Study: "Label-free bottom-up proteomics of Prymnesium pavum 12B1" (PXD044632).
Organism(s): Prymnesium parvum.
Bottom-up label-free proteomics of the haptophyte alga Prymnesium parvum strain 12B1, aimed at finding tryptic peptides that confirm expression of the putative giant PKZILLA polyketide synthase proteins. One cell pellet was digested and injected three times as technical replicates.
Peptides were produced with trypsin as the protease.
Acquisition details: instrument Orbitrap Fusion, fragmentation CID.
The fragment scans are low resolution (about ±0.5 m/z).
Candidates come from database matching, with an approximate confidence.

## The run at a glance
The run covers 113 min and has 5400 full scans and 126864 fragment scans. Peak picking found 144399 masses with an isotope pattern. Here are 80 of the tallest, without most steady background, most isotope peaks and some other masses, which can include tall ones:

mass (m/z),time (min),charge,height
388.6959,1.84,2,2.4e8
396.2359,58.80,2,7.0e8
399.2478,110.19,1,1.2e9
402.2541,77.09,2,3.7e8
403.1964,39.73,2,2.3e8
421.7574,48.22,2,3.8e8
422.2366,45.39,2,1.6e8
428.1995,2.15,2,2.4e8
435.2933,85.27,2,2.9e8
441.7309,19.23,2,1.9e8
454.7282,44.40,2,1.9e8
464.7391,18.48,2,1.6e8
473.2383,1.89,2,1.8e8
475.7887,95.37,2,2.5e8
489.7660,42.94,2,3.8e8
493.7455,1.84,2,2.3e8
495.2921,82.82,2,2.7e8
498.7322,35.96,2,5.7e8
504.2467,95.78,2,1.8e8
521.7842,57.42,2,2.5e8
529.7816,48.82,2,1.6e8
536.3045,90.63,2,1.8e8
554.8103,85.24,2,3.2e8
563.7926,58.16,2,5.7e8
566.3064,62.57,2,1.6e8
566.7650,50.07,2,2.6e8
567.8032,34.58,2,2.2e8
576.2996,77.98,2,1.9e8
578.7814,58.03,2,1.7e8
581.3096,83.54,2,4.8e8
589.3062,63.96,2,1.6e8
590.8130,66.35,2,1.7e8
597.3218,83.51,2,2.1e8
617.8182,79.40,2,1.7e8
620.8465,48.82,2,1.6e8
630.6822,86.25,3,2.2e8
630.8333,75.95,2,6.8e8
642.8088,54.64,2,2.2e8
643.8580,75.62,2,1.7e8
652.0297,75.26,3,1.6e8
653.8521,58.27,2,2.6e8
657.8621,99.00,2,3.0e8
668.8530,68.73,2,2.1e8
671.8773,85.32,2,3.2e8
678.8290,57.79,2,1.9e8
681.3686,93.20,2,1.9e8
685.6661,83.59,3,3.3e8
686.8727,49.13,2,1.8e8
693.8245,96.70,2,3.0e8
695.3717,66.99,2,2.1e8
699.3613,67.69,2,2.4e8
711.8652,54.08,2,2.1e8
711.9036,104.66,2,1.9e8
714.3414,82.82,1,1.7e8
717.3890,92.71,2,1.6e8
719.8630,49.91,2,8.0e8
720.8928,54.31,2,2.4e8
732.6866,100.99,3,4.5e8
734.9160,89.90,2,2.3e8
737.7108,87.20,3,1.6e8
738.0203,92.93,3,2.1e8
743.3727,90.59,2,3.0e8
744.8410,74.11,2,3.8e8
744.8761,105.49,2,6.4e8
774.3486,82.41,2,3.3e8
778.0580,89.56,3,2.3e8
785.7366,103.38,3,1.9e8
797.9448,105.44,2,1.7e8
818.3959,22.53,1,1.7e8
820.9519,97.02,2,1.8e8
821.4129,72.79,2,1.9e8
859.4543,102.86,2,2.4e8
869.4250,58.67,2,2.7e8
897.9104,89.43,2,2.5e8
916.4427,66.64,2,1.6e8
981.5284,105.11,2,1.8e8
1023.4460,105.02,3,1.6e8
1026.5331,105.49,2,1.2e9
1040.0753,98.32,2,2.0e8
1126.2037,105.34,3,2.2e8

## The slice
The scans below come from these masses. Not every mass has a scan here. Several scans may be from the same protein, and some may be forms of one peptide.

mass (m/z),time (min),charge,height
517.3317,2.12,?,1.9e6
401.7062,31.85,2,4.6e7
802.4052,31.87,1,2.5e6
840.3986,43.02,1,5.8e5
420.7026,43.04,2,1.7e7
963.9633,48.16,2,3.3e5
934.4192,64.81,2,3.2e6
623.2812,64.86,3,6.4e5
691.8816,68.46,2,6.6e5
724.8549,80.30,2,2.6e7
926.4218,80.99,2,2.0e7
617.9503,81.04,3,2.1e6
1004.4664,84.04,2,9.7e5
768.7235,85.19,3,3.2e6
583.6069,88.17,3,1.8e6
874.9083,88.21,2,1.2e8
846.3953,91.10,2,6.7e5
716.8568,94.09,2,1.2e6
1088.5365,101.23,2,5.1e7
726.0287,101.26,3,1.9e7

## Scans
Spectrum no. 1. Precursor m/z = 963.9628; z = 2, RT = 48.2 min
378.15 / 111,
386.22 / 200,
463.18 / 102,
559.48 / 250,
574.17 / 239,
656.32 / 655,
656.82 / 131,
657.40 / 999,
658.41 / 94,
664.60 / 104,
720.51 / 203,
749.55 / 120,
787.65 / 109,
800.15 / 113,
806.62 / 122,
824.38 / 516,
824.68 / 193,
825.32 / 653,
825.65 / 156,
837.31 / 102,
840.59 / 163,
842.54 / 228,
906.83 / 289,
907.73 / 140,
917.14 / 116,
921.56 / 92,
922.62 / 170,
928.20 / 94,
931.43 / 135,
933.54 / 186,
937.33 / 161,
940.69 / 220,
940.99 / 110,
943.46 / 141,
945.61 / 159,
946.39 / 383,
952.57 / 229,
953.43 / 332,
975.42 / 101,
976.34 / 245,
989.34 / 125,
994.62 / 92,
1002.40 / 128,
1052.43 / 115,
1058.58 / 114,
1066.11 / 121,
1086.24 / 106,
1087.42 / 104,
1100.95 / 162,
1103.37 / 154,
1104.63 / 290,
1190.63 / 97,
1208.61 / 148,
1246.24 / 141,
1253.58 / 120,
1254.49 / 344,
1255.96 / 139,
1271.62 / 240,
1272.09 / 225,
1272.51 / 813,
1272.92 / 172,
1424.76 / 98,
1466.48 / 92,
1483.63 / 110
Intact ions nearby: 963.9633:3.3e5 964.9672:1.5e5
Fragment matches: 559.48 -> y5, 656.32 -> y6, 824.38 -> y8, 952.57 -> y9, 1208.61 -> y11, 463.18 -> b4, 975.42 -> b8, 1271.62 -> b11, 1190.63 -> y11-H2O, 1253.58 -> b11-H2O
Rank 1: SFVEQQQQQPAPPAESR, probability 0.90
Protein: Sodium/calcium exchanger membrane region domain-containing protein (AB1Y20_018087, A0AB34JMF0)

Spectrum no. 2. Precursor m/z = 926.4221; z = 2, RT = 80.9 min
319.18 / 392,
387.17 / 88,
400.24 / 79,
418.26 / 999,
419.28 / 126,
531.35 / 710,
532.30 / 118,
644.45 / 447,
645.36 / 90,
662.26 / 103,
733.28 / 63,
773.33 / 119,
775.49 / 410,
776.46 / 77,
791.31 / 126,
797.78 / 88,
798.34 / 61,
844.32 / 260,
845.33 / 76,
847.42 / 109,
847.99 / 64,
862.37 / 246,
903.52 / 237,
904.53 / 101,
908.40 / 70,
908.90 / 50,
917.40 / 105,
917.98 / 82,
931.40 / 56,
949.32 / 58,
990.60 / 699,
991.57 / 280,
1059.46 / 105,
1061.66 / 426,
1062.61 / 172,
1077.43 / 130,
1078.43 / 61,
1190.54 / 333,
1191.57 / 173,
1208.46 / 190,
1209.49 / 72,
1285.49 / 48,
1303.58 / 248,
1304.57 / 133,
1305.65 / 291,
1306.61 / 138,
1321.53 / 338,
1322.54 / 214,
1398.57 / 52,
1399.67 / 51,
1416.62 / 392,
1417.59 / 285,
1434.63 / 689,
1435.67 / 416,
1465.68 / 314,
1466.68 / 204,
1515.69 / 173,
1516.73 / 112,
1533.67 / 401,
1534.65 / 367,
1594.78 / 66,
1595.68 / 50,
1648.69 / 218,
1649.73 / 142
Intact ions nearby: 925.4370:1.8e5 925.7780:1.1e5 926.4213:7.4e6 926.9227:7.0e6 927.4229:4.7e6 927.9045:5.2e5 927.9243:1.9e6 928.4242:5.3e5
Fragment matches: 319.18 -> y3, 418.26 -> y4, 531.35 -> y5, 644.45 -> y6, 775.49 -> y7, 903.52 -> y8, 990.60 -> y9, 1061.66 -> y10, 1190.54 -> y11, 1305.65 -> y12, 1465.68 -> y13, 733.28 -> y13²⁺, 1594.78 -> y14, 797.78 -> y14²⁺, 847.42 -> y15²⁺, 387.17 -> b4, 662.26 -> b6, 791.31 -> b7, 862.37 -> b8, 949.32 -> b9, 1077.43 -> b10, 1208.46 -> b11, 1321.53 -> b12, 1434.63 -> b13, 1533.67 -> b14, 1648.69 -> b15, 400.24 -> y4-H2O, 773.33 -> b7-H2O, 844.32 -> b8-H2O, 931.40 -> b9-H2O, 1059.46 -> b10-H2O, 1303.58 -> b12-H2O, 1416.62 -> b13-H2O, 1515.69 -> b14-H2O, 917.40 -> prec-H2O²⁺, 419.28 -> y4+i, 532.30 -> y5+i, 645.36 -> y6+i, 776.46 -> y7+i, 904.53 -> y8+i, 991.57 -> y9+i, 1062.61 -> y10+i, 1078.43 -> b10+i, 1191.57 -> y11+i, 1209.49 -> b11+i, 1306.61 -> y12+i, 1322.54 -> b12+i, 1435.67 -> b13+i, 1466.68 -> y13+i, 1534.65 -> b14+i, 1595.68 -> y14+i, 1649.73 -> b15+i
Rank 1: GTVEC[+57.0215]DEASQMLIVDGK, probability 0.99
Protein: Glyceraldehyde-3-phosphate dehydrogenase (AB1Y20_022089, A0AB34JHZ5)

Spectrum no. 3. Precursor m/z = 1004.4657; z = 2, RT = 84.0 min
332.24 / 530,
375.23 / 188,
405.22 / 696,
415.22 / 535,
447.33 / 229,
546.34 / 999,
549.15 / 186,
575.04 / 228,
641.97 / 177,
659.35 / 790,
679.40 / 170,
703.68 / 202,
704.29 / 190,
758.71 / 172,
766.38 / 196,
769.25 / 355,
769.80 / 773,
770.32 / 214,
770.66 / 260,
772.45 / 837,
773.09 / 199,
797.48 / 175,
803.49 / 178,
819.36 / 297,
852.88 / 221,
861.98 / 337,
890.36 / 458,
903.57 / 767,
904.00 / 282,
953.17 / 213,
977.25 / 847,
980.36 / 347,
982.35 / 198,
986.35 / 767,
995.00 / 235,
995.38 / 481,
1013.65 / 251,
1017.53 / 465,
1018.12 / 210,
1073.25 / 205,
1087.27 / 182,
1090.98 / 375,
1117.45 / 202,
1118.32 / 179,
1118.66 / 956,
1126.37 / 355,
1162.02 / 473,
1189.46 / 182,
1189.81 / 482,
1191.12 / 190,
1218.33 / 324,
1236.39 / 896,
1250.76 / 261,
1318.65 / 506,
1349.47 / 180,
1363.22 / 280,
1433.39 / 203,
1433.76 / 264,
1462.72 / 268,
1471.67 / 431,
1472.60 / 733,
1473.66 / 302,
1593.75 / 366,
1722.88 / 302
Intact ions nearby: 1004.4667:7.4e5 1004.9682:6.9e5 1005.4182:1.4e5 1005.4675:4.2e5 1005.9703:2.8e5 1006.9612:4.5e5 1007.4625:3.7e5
Fragment matches: 332.24 -> y3, 447.33 -> y4, 546.34 -> y5, 659.35 -> y6, 772.45 -> y7, 903.57 -> y8, 1118.66 -> y10, 1189.81 -> y11, 1318.65 -> y12, 1433.76 -> y13, 1593.75 -> y14, 797.48 -> y14²⁺, 1722.88 -> y15, 861.98 -> y15²⁺, 415.22 -> b4, 819.36 -> b7, 890.36 -> b8, 977.25 -> b9, 1236.39 -> b11, 1349.47 -> b12, 1462.72 -> b13, 1013.65 -> y9-H2O, 852.88 -> y15-H2O²⁺, 953.17 -> y17-H2O²⁺, 995.38 -> prec-H2O²⁺
Rank 1: [+27.9949]-GTVEC[+57.0215]DEASQMLIVDGKK, probability 0.90
Protein: Glyceraldehyde-3-phosphate dehydrogenase (AB1Y20_022089, A0AB34JHZ5)

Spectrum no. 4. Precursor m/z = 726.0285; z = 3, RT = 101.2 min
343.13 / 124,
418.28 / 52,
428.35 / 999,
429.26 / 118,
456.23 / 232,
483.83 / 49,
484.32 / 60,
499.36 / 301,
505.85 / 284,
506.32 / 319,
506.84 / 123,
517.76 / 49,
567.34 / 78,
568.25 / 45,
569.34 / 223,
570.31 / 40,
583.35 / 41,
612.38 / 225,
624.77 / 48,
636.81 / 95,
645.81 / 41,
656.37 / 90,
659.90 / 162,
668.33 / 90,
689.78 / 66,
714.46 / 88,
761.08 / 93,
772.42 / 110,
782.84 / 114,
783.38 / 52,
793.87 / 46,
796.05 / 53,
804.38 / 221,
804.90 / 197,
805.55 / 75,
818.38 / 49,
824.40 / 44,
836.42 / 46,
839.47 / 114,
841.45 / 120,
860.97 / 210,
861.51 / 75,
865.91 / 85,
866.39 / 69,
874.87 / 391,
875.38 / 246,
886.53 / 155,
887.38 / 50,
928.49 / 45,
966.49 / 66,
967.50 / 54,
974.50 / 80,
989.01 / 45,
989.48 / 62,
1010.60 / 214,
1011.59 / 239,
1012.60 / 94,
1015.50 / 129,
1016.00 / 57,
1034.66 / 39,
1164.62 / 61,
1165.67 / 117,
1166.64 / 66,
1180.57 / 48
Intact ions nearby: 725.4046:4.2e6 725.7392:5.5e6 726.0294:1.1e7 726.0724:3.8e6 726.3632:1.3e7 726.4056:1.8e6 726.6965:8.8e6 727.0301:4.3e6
Fragment matches: 428.35 -> y4, 499.36 -> y5, 612.38 -> y6, 772.42 -> y7, 886.53 -> y8, 624.77 -> y11²⁺, 668.33 -> y12²⁺, 761.08 -> y14²⁺, 804.38 -> y15²⁺, 860.97 -> y16²⁺, 974.50 -> y18²⁺, 343.13 -> b3, 456.23 -> b4, 569.34 -> b5, 656.37 -> b6, 841.45 -> b8, 928.49 -> b9, 645.81 -> b12²⁺, 782.84 -> b14²⁺, 839.47 -> b15²⁺, 874.87 -> b16²⁺, 1015.50 -> b19²⁺, 824.40 -> b8-NH3, 636.81 -> b12-H2O²⁺, 865.91 -> b16-H2O²⁺, 429.26 -> y4+i, 570.31 -> b5+i, 887.38 -> y8+i
Rank 1: DINILSNASC[+57.0215]TTNC[+57.0215]LAPLAK, probability 0.99
Protein: Glyceraldehyde-3-phosphate dehydrogenase (AB1Y20_022089, A0AB34JHZ5)

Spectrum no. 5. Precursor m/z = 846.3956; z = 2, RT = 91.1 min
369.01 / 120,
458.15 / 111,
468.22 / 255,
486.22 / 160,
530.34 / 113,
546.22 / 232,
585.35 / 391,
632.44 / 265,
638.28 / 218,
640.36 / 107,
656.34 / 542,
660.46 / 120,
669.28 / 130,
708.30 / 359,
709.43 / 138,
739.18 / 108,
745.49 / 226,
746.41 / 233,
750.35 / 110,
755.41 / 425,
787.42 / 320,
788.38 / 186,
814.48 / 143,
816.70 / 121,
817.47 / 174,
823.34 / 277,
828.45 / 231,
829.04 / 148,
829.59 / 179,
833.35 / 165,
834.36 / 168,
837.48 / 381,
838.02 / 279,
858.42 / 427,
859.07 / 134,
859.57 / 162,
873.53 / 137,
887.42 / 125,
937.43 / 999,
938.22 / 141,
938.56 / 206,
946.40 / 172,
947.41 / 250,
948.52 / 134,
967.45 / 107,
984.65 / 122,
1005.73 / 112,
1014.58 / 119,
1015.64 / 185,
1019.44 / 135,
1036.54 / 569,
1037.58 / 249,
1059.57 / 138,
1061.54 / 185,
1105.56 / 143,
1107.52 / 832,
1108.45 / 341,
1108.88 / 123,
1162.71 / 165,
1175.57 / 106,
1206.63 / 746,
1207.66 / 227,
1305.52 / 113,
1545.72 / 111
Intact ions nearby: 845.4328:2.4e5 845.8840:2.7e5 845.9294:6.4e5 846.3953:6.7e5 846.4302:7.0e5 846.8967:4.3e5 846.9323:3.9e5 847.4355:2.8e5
Fragment matches: 708.30 -> y6, 823.34 -> y7, 937.43 -> y8, 1036.54 -> y9, 1107.52 -> y10, 1206.63 -> y11, 1305.52 -> y12, 486.22 -> b5, 585.35 -> b6, 656.34 -> b7, 755.41 -> b8, 1545.72 -> b15, 1019.44 -> y9-NH3, 468.22 -> b5-H2O, 638.28 -> b7-H2O, 967.45 -> b10-NH3, 458.15 -> a5, 837.48 -> prec-H2O²⁺, 709.43 -> y6+i, 1037.58 -> y9+i, 1108.45 -> y10+i, 1207.66 -> y11+i
Rank 1: EGAEVVAVNDPFCDVK, probability 0.99
Protein: Glyceraldehyde-3-phosphate dehydrogenase (AB1Y20_022089, A0AB34JHZ5)

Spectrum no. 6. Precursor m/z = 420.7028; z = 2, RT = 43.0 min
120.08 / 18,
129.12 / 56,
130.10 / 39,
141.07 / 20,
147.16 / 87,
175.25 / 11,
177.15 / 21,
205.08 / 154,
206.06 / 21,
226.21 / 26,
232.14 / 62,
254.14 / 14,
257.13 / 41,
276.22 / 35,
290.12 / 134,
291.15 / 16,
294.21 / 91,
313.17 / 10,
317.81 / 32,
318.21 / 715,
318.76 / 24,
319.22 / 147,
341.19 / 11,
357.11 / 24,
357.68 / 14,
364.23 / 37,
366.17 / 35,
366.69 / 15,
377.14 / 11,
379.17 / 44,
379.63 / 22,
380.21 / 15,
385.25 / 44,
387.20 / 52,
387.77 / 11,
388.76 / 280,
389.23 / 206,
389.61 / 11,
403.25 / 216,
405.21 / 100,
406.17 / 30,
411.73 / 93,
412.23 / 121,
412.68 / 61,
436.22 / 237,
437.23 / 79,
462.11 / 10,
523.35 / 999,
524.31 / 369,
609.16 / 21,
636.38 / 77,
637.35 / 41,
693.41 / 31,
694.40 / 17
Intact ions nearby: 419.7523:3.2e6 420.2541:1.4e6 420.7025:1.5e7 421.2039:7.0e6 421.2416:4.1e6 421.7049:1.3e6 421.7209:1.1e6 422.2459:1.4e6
Fragment matches: 232.14 -> y2, 379.17 -> y3, 436.22 -> y4, 523.35 -> y5, 636.38 -> y6, 693.41 -> y7, 205.08 -> b2, 318.21 -> b3, 405.21 -> b4, 609.16 -> b6, 387.20 -> b4-H2O, 177.15 -> a2, 290.12 -> a3, 411.73 -> prec-H2O²⁺, 406.17 -> b4+i, 437.23 -> y4+i, 524.31 -> y5+i, 637.35 -> y6+i, 694.40 -> y7+i
Rank 1: M[+15.9949]GISGFGR, probability 0.99
Protein: Glyceraldehyde-3-phosphate dehydrogenase (AB1Y20_022089, A0AB34JHZ5)

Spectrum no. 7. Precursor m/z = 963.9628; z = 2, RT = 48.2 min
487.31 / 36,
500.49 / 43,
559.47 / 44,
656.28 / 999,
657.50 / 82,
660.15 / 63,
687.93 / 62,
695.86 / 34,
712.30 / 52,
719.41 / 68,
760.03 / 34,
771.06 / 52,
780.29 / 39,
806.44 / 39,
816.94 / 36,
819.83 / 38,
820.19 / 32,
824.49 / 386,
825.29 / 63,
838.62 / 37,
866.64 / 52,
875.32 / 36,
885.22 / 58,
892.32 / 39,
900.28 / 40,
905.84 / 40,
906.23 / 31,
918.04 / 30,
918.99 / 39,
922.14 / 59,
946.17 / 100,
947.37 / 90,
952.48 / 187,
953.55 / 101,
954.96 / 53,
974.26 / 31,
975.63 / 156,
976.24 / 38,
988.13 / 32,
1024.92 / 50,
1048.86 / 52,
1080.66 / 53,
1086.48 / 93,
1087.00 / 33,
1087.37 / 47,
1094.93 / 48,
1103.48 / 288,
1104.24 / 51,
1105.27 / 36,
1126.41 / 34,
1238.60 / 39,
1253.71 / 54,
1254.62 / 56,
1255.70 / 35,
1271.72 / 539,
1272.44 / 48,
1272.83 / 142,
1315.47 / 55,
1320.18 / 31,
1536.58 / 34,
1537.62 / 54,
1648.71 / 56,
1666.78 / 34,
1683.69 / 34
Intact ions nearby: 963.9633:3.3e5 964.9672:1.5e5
The same precursor as scan 1 and at about the same time. Recurring here: that scan's b8, b11, y5, y6, y8 and y9.
Fragment matches: 559.47 -> y5, 656.28 -> y6, 824.49 -> y8, 952.48 -> y9, 1080.66 -> y10, 719.41 -> b6, 975.63 -> b8, 1103.48 -> b9, 1271.72 -> b11, 806.44 -> y8-H2O, 1086.48 -> b9-NH3, 1253.71 -> b11-H2O, 1254.62 -> b11-NH3, 1648.71 -> b15-NH3, 825.29 -> y8+i, 953.55 -> y9+i, 1255.70 -> b11-NH3+i
Rank 1: SFVEQQQQQPAPPAESR, probability 0.90
Protein: Sodium/calcium exchanger membrane region domain-containing protein (AB1Y20_018087, A0AB34JMF0)

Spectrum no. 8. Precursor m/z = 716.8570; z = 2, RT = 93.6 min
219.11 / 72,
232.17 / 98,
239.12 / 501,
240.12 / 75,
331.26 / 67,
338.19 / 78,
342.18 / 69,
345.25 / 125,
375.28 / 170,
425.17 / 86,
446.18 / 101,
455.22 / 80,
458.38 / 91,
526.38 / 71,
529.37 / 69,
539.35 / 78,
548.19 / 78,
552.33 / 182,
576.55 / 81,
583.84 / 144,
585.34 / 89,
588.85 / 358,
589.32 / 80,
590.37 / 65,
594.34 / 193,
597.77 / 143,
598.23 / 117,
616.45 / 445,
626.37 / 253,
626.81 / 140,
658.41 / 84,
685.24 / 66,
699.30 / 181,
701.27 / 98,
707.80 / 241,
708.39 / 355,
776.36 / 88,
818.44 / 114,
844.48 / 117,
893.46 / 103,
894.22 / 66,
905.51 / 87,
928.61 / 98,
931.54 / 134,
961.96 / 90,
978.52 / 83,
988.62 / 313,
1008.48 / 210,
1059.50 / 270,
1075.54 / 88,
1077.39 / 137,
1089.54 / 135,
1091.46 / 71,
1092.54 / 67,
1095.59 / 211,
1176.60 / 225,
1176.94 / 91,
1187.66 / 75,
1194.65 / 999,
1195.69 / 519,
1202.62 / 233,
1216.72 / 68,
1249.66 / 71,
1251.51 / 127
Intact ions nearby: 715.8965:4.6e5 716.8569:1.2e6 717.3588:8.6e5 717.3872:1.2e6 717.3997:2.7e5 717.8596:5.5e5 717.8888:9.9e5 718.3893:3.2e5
Fragment matches: 239.12 -> y2, 338.19 -> y3, 425.17 -> y4, 776.36 -> y7, 978.52 -> y9, 1091.46 -> y10, 342.18 -> b3, 455.22 -> b4, 526.38 -> b5, 893.46 -> b8, 1008.48 -> b9, 1095.59 -> b10, 1194.65 -> b11, 1251.51 -> b12, 626.37 -> b12²⁺, 1176.60 -> b11-H2O, 588.85 -> b11-H2O²⁺, 707.80 -> prec-H2O²⁺, 1195.69 -> b11+i
Rank 1: LVELAMHVDSVGY, probability 0.99
Protein: Glyceraldehyde-3-phosphate dehydrogenase (AB1Y20_022089, A0AB34JHZ5)

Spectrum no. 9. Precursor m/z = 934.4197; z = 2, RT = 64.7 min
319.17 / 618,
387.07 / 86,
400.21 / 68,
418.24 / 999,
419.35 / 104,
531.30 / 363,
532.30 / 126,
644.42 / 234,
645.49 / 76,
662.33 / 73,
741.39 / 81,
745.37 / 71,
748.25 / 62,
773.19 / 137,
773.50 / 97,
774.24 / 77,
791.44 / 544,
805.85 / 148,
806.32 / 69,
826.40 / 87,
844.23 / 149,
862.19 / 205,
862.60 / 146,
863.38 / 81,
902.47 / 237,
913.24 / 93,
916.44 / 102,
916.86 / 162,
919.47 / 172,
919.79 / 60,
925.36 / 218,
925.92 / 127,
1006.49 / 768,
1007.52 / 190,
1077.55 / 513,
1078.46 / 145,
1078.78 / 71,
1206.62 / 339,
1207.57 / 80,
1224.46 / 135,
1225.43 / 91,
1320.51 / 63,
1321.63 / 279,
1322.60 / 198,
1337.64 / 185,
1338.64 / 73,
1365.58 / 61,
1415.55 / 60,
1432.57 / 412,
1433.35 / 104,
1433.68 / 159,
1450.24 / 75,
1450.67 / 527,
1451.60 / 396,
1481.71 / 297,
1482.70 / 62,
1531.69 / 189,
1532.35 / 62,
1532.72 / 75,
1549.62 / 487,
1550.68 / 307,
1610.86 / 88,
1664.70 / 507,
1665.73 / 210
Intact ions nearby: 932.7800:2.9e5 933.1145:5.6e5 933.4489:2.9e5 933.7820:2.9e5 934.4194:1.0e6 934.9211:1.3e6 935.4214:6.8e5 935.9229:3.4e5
Relative to scan 2, this peptide measures about 16.00 Da heavier. The peaks in common include scan 2's b4, b6, b8, y3, y4, y5 and y6. Shifted by that mass: scan 2's b11 to 1224.46, b12 to 1337.64, b13 to 1450.67, b14 to 1549.62, b15 to 1664.70.
Fragment matches: 319.17 -> y3, 418.24 -> y4, 531.30 -> y5, 644.42 -> y6, 791.44 -> y7, 919.47 -> y8, 1006.49 -> y9, 1077.55 -> y10, 1206.62 -> y11, 1321.63 -> y12, 1481.71 -> y13, 741.39 -> y13²⁺, 1610.86 -> y14, 805.85 -> y14²⁺, 387.07 -> b4, 662.33 -> b6, 862.19 -> b8, 1224.46 -> b11, 1337.64 -> b12, 1450.67 -> b13, 1549.62 -> b14, 1664.70 -> b15, 400.21 -> y4-H2O, 773.50 -> y7-H2O, 902.47 -> y8-NH3, 773.19 -> b7-H2O, 844.23 -> b8-H2O, 1320.51 -> b12-NH3, 1432.57 -> b13-H2O, 1531.69 -> b14-H2O, 925.36 -> prec-H2O²⁺, 419.35 -> y4+i, 532.30 -> y5+i, 645.49 -> y6+i, 1007.52 -> y9+i, 1078.46 -> y10+i, 1225.43 -> b11+i, 1322.60 -> y12+i, 1338.64 -> b12+i, 1451.60 -> b13+i, 1482.70 -> y13+i, 1550.68 -> b14+i, 1665.73 -> b15+i
Rank 1: GTVEC[+57.0215]DEASQM[+15.9949]LIVDGK, probability 0.99
Protein: Glyceraldehyde-3-phosphate dehydrogenase (AB1Y20_022089, A0AB34JHZ5)

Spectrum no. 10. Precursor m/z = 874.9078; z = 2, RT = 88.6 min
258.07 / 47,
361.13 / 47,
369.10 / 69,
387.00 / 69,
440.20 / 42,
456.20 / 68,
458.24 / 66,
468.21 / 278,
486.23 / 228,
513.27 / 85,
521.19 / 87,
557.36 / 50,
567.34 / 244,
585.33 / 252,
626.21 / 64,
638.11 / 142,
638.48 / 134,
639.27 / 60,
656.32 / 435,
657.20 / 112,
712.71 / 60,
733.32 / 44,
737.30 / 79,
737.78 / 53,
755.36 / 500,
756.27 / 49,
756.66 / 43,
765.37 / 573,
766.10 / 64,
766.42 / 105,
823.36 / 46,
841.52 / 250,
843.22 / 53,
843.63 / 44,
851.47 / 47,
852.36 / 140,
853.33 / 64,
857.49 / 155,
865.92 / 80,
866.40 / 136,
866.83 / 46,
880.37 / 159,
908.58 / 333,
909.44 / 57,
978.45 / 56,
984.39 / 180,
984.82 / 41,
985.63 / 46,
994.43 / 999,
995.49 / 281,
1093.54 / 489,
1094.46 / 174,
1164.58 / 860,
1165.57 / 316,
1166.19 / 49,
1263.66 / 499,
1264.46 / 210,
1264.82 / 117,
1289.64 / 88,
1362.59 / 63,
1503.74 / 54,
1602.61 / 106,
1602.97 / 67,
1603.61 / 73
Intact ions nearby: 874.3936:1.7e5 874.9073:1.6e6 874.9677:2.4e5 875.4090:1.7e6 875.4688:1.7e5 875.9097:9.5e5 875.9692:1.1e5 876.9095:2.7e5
Against scan 5, the neutral mass is about 57.02 Da heavier. Shared peaks include that scan's b5, b6, b7 and b8. Shifted by that mass: scan 5's b15 to 1602.61, y6 to 765.37, y7 to 880.37, y8 to 994.43, y9 to 1093.54.
Fragment matches: 361.13 -> y3, 521.19 -> y4, 765.37 -> y6, 880.37 -> y7, 994.43 -> y8, 1093.54 -> y9, 1164.58 -> y10, 1263.66 -> y11, 1362.59 -> y12, 258.07 -> b3, 486.23 -> b5, 585.33 -> b6, 656.32 -> b7, 755.36 -> b8, 984.39 -> b10, 1503.74 -> b14, 1602.61 -> b15, 369.10 -> b4-H2O, 468.21 -> b5-H2O, 567.34 -> b6-H2O, 851.47 -> b9-H2O, 852.36 -> b9-NH3, 458.24 -> a5, 557.36 -> a6, 841.52 -> a9, 865.92 -> prec-H2O²⁺, 657.20 -> b7+i, 756.27 -> b8+i, 853.33 -> b9-NH3+i, 995.49 -> y8+i, 1094.46 -> y9+i, 1165.57 -> y10+i
Rank 1: EGAEVVAVNDPFC[+57.0215]DVK, probability 0.99
Protein: Glyceraldehyde-3-phosphate dehydrogenase (AB1Y20_022089, A0AB34JHZ5)

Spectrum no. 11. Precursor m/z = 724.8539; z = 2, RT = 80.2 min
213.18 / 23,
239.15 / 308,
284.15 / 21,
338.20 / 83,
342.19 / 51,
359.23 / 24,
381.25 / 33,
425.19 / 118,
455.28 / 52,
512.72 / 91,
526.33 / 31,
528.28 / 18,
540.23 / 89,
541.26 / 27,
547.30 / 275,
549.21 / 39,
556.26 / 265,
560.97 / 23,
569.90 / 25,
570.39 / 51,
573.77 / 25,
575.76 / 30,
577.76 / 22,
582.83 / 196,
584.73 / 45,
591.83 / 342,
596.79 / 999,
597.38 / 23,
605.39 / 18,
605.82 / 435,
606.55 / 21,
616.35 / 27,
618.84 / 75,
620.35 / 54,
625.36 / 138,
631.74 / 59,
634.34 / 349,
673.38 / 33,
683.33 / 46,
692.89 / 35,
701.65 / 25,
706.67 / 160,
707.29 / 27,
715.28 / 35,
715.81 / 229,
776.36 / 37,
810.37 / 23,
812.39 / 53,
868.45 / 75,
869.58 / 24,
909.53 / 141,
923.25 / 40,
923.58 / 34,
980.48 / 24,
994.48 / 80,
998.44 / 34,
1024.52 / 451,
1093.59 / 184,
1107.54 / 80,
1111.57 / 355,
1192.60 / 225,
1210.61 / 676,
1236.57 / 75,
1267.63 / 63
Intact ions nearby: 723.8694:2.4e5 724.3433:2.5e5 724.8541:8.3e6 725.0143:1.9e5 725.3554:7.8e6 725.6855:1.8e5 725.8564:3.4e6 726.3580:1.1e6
Compared with scan 8, this peptide measures about 15.99 Da heavier. The peaks in common include that scan's b3, b4, b5, y2, y3, y4 and y7. Moved by the same mass: scan 8's b8 to 909.53, b9 to 1024.52, b10 to 1111.57, b11 to 1210.61, b12 to 1267.63.
Fragment matches: 239.15 -> y2, 338.20 -> y3, 425.19 -> y4, 540.23 -> y5, 776.36 -> y7, 994.48 -> y9, 1107.54 -> y10, 1236.57 -> y11, 618.84 -> y11²⁺, 213.18 -> b2, 342.19 -> b3, 455.28 -> b4, 526.33 -> b5, 673.38 -> b6, 810.37 -> b7, 909.53 -> b8, 1024.52 -> b9, 512.72 -> b9²⁺, 1111.57 -> b10, 556.26 -> b10²⁺, 1210.61 -> b11, 605.82 -> b11²⁺, 1267.63 -> b12, 634.34 -> b12²⁺, 1093.59 -> b10-H2O, 547.30 -> b10-H2O²⁺, 1192.60 -> b11-H2O, 625.36 -> b12-H2O²⁺, 715.81 -> prec-H2O²⁺, 541.26 -> y5+i
Rank 1: LVELAM[+15.9949]HVDSVGY, probability 0.99
Protein: Glyceraldehyde-3-phosphate dehydrogenase (AB1Y20_022089, A0AB34JHZ5)

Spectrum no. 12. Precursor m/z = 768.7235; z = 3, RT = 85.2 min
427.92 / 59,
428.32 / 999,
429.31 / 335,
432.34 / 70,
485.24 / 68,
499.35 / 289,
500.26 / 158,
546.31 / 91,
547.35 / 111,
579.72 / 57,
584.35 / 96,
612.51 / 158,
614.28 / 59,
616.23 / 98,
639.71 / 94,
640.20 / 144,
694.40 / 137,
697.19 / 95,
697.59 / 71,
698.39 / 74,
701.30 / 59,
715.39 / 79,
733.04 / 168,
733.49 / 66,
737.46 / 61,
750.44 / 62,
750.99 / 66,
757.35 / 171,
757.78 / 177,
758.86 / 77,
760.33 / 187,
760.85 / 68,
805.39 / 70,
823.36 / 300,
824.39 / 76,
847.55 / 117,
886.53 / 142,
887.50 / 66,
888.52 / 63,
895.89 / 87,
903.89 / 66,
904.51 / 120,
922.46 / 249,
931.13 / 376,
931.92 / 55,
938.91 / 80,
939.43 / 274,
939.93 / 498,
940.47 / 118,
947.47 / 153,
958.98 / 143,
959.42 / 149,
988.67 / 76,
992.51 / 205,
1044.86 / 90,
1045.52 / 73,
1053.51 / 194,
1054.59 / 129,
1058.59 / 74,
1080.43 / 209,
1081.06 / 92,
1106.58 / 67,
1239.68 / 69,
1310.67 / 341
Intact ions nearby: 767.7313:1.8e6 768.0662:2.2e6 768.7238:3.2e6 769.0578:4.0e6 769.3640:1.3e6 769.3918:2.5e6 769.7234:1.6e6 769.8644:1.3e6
Compared with scan 4, this peptide measures about 128.09 Da heavier. Shared peaks include scan 4's y4, y5, y6, y8 and y14²⁺. Moved by the same mass: scan 4's b4 to 584.35 (b5 here), b5 to 697.59 (b6 here).
Fragment matches: 428.32 -> y4, 499.35 -> y5, 612.51 -> y6, 886.53 -> y8, 760.85 -> y14²⁺, 584.35 -> b5, 697.59 -> b6, 939.43 -> b17²⁺, 429.31 -> y4+i, 887.50 -> y8+i
Rank 1: KDINILSNASC[+57.0215]TTNC[+57.0215]LAPLAK, probability 0.90
Protein: Glyceraldehyde-3-phosphate dehydrogenase (AB1Y20_022089, A0AB34JHZ5)

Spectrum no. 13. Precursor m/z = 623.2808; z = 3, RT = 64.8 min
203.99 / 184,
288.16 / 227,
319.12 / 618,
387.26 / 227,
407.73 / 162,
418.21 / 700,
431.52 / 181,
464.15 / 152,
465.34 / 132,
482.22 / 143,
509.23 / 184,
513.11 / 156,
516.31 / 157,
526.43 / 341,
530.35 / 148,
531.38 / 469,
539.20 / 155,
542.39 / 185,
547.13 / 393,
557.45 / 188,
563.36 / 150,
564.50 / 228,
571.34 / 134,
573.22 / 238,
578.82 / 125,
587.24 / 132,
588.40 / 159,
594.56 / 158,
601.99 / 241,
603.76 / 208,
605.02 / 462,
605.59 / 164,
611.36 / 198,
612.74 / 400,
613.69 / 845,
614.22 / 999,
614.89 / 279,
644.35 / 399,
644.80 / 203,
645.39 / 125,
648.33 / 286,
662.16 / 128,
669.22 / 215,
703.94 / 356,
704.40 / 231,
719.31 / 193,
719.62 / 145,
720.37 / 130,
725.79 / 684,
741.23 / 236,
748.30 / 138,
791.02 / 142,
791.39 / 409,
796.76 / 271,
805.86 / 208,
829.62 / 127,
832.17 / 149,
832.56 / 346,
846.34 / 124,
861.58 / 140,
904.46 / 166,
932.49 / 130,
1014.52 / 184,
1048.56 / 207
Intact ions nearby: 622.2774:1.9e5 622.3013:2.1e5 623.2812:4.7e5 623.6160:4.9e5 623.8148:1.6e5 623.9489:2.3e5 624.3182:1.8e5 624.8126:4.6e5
The same neutral mass as scan 9, at another charge and at about the same time. Recurring here: scan 9's b6, y3, y4, y5, y6, y7, y13²⁺ and y14²⁺.
Fragment matches: 203.99 -> y2, 319.12 -> y3, 418.21 -> y4, 531.38 -> y5, 644.35 -> y6, 791.39 -> y7, 741.23 -> y13²⁺, 805.86 -> y14²⁺, 547.13 -> b5, 662.16 -> b6, 612.74 -> b11²⁺, 669.22 -> b12²⁺, 725.79 -> b13²⁺, 832.56 -> b15²⁺, 861.58 -> b16²⁺, 530.35 -> b10-H2O²⁺ or y10-H2O²⁺, 539.20 -> b10²⁺ or y10²⁺, 603.76 -> y11²⁺ or b11-H2O²⁺
Rank 1: GTVEC[+57.0215]DEASQM[+15.9949]LIVDGK, probability 0.99
Protein: Glyceraldehyde-3-phosphate dehydrogenase (AB1Y20_022089, A0AB34JHZ5)

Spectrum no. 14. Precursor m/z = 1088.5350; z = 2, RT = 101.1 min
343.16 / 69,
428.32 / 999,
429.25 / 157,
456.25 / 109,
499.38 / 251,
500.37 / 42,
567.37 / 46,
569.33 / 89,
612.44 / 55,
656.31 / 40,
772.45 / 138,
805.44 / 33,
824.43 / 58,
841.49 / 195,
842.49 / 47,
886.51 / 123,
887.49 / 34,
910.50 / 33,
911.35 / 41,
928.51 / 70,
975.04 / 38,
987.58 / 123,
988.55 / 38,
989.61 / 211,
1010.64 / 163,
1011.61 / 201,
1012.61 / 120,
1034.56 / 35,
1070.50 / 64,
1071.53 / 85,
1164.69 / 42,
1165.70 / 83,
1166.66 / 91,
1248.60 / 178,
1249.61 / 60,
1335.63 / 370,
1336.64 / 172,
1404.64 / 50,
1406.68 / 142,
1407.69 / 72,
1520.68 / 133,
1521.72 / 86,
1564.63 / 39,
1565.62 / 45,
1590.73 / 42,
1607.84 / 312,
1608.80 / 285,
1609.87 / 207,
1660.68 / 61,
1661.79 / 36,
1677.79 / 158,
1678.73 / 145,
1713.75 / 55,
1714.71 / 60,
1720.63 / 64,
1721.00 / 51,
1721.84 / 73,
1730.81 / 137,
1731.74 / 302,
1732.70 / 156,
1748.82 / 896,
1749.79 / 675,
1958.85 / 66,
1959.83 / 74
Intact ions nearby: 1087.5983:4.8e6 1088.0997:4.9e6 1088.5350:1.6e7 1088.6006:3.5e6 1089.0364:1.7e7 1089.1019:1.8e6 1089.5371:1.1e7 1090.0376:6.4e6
The same neutral mass as scan 4, at another charge and at about the same time. Recurring here: that scan's b6, b8, b9, y4, y5, y6, y7 and y8.
Fragment matches: 428.32 -> y4, 499.38 -> y5, 612.44 -> y6, 772.45 -> y7, 886.51 -> y8, 987.58 -> y9, 1248.60 -> y11, 1335.63 -> y12, 1406.68 -> y13, 1520.68 -> y14, 1607.84 -> y15, 1721.00 -> y16, 343.16 -> b3, 456.25 -> b4, 569.33 -> b5, 656.31 -> b6, 841.49 -> b8, 928.51 -> b9, 1404.64 -> b13, 1564.63 -> b14, 1677.79 -> b15, 1748.82 -> b16, 1958.85 -> b18, 1590.73 -> y15-NH3, 824.43 -> b8-NH3, 910.50 -> b9-H2O, 911.35 -> b9-NH3, 1660.68 -> b15-NH3, 1730.81 -> b16-H2O, 1731.74 -> b16-NH3, 1071.53 -> b10-NH3 or y10-NH3, 429.25 -> y4+i, 500.37 -> y5+i, 842.49 -> b8+i, 887.49 -> y8+i, 988.55 -> y9+i, 1249.61 -> y11+i, 1336.64 -> y12+i, 1407.69 -> y13+i, 1521.72 -> y14+i, 1565.62 -> b14+i, 1608.80 -> y15+i, 1661.79 -> b15-NH3+i, 1678.73 -> b15+i, 1732.70 -> b16-NH3+i, 1749.79 -> b16+i, 1959.83 -> b18+i
Rank 1: DINILSNASC[+57.0215]TTNC[+57.0215]LAPLAK, probability 0.99
Protein: Glyceraldehyde-3-phosphate dehydrogenase (AB1Y20_022089, A0AB34JHZ5)

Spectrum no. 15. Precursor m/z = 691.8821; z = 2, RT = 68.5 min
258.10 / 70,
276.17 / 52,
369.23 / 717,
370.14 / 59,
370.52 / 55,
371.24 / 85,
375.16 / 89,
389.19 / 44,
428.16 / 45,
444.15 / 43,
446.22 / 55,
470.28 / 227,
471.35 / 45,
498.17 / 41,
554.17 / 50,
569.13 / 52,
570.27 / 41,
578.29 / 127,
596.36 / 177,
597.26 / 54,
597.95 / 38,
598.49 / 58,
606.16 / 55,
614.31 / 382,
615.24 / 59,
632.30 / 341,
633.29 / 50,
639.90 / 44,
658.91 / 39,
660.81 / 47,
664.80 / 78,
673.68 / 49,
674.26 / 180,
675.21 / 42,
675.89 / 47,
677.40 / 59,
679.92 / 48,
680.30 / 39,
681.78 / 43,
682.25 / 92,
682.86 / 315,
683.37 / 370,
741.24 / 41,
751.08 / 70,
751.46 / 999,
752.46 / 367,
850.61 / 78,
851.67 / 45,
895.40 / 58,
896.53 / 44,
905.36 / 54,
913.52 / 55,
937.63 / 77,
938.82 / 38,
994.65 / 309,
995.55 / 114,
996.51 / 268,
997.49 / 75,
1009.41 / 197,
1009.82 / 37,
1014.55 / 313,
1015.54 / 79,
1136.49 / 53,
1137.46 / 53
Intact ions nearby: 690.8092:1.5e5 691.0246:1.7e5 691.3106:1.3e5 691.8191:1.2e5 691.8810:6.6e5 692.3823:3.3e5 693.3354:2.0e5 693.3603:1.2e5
Fragment matches: 369.23 -> y3, 470.28 -> y4, 751.46 -> y7, 850.61 -> y8, 937.63 -> y9, 994.65 -> y10, 597.95 -> y12²⁺, 276.17 -> b3, 389.19 -> b4, 446.22 -> b5, 632.30 -> b7, 913.52 -> b10, 1014.55 -> b11, 258.10 -> b3-H2O, 371.24 -> b4-H2O, 428.16 -> b5-H2O, 614.31 -> b7-H2O, 895.40 -> b10-H2O, 996.51 -> b11-H2O, 683.37 -> prec-H2O²⁺, 370.14 -> y3+i, 471.35 -> y4+i, 615.24 -> b7-H2O+i, 633.29 -> b7+i, 752.46 -> y7+i, 851.67 -> y8+i, 938.82 -> y9+i, 995.55 -> y10+i, 997.49 -> b11-H2O+i, 1015.54 -> b11+i
Rank 1: STSIGSVPLATPPR, probability 0.99
Protein: PH domain-containing protein (AB1Y20_006535, A0AB34J0X0)

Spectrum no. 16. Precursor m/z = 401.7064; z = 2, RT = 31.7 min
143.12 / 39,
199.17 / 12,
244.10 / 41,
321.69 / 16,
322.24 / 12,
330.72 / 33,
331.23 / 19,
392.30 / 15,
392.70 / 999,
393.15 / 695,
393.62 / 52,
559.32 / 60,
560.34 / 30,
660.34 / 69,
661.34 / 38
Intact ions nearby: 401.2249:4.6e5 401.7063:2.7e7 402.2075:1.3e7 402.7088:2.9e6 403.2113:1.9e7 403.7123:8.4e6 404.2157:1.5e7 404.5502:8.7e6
Fragment matches: 559.32 -> y4, 660.34 -> y5, 330.72 -> y5²⁺, 143.12 -> b2, 244.10 -> b3, 392.70 -> prec-H2O²⁺, 661.34 -> y5+i
Rank 1: AATPEWK, probability 0.90
Protein: Glyceraldehyde-3-phosphate dehydrogenase (AB1Y20_022089, A0AB34JHZ5)

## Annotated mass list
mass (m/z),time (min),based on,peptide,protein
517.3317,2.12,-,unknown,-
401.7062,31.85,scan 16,AATPEWK,Glyceraldehyde-3-phosphate dehydrogenase (A0AB34JHZ5)
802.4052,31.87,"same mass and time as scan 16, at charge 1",AATPEWK,Glyceraldehyde-3-phosphate dehydrogenase (A0AB34JHZ5)
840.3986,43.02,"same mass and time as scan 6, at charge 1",M[+15.9949]GISGFGR,Glyceraldehyde-3-phosphate dehydrogenase (A0AB34JHZ5)
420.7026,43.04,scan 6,M[+15.9949]GISGFGR,Glyceraldehyde-3-phosphate dehydrogenase (A0AB34JHZ5)
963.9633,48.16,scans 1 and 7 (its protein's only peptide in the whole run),SFVEQQQQQPAPPAESR,Sodium/calcium exchanger membrane region domain-containing protein (A0AB34JMF0) (rests on one peptide)
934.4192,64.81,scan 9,GTVEC[+57.0215]DEASQM[+15.9949]LIVDGK,Glyceraldehyde-3-phosphate dehydrogenase (A0AB34JHZ5)
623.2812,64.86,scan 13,GTVEC[+57.0215]DEASQM[+15.9949]LIVDGK,Glyceraldehyde-3-phosphate dehydrogenase (A0AB34JHZ5)
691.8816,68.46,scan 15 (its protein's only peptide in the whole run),STSIGSVPLATPPR,PH domain-containing protein (A0AB34J0X0) (rests on one peptide)
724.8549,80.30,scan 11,LVELAM[+15.9949]HVDSVGY,Glyceraldehyde-3-phosphate dehydrogenase (A0AB34JHZ5)
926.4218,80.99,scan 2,GTVEC[+57.0215]DEASQMLIVDGK,Glyceraldehyde-3-phosphate dehydrogenase (A0AB34JHZ5)
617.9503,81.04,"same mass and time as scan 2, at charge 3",GTVEC[+57.0215]DEASQMLIVDGK,Glyceraldehyde-3-phosphate dehydrogenase (A0AB34JHZ5)
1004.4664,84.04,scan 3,[+27.9949]-GTVEC[+57.0215]DEASQMLIVDGKK,Glyceraldehyde-3-phosphate dehydrogenase (A0AB34JHZ5)
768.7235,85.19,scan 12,KDINILSNASC[+57.0215]TTNC[+57.0215]LAPLAK,Glyceraldehyde-3-phosphate dehydrogenase (A0AB34JHZ5)
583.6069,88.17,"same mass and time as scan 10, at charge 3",EGAEVVAVNDPFC[+57.0215]DVK,Glyceraldehyde-3-phosphate dehydrogenase (A0AB34JHZ5)
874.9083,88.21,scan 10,EGAEVVAVNDPFC[+57.0215]DVK,Glyceraldehyde-3-phosphate dehydrogenase (A0AB34JHZ5)
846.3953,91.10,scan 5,EGAEVVAVNDPFCDVK,Glyceraldehyde-3-phosphate dehydrogenase (A0AB34JHZ5)
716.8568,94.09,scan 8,LVELAMHVDSVGY,Glyceraldehyde-3-phosphate dehydrogenase (A0AB34JHZ5)
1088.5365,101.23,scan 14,DINILSNASC[+57.0215]TTNC[+57.0215]LAPLAK,Glyceraldehyde-3-phosphate dehydrogenase (A0AB34JHZ5)
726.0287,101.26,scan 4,DINILSNASC[+57.0215]TTNC[+57.0215]LAPLAK,Glyceraldehyde-3-phosphate dehydrogenase (A0AB34JHZ5)

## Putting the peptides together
- Scans 2, 3, 4, 5, 6, 8, 9, 10, 11, 12, 13, 14 and 16: 8 peptides of Glyceraldehyde-3-phosphate dehydrogenase (AB1Y20_022089, A0AB34JHZ5). These scans cover residues 4-11, 24-39, 56-73, 142-162, 266-272 and 325-337 of its 337 residues.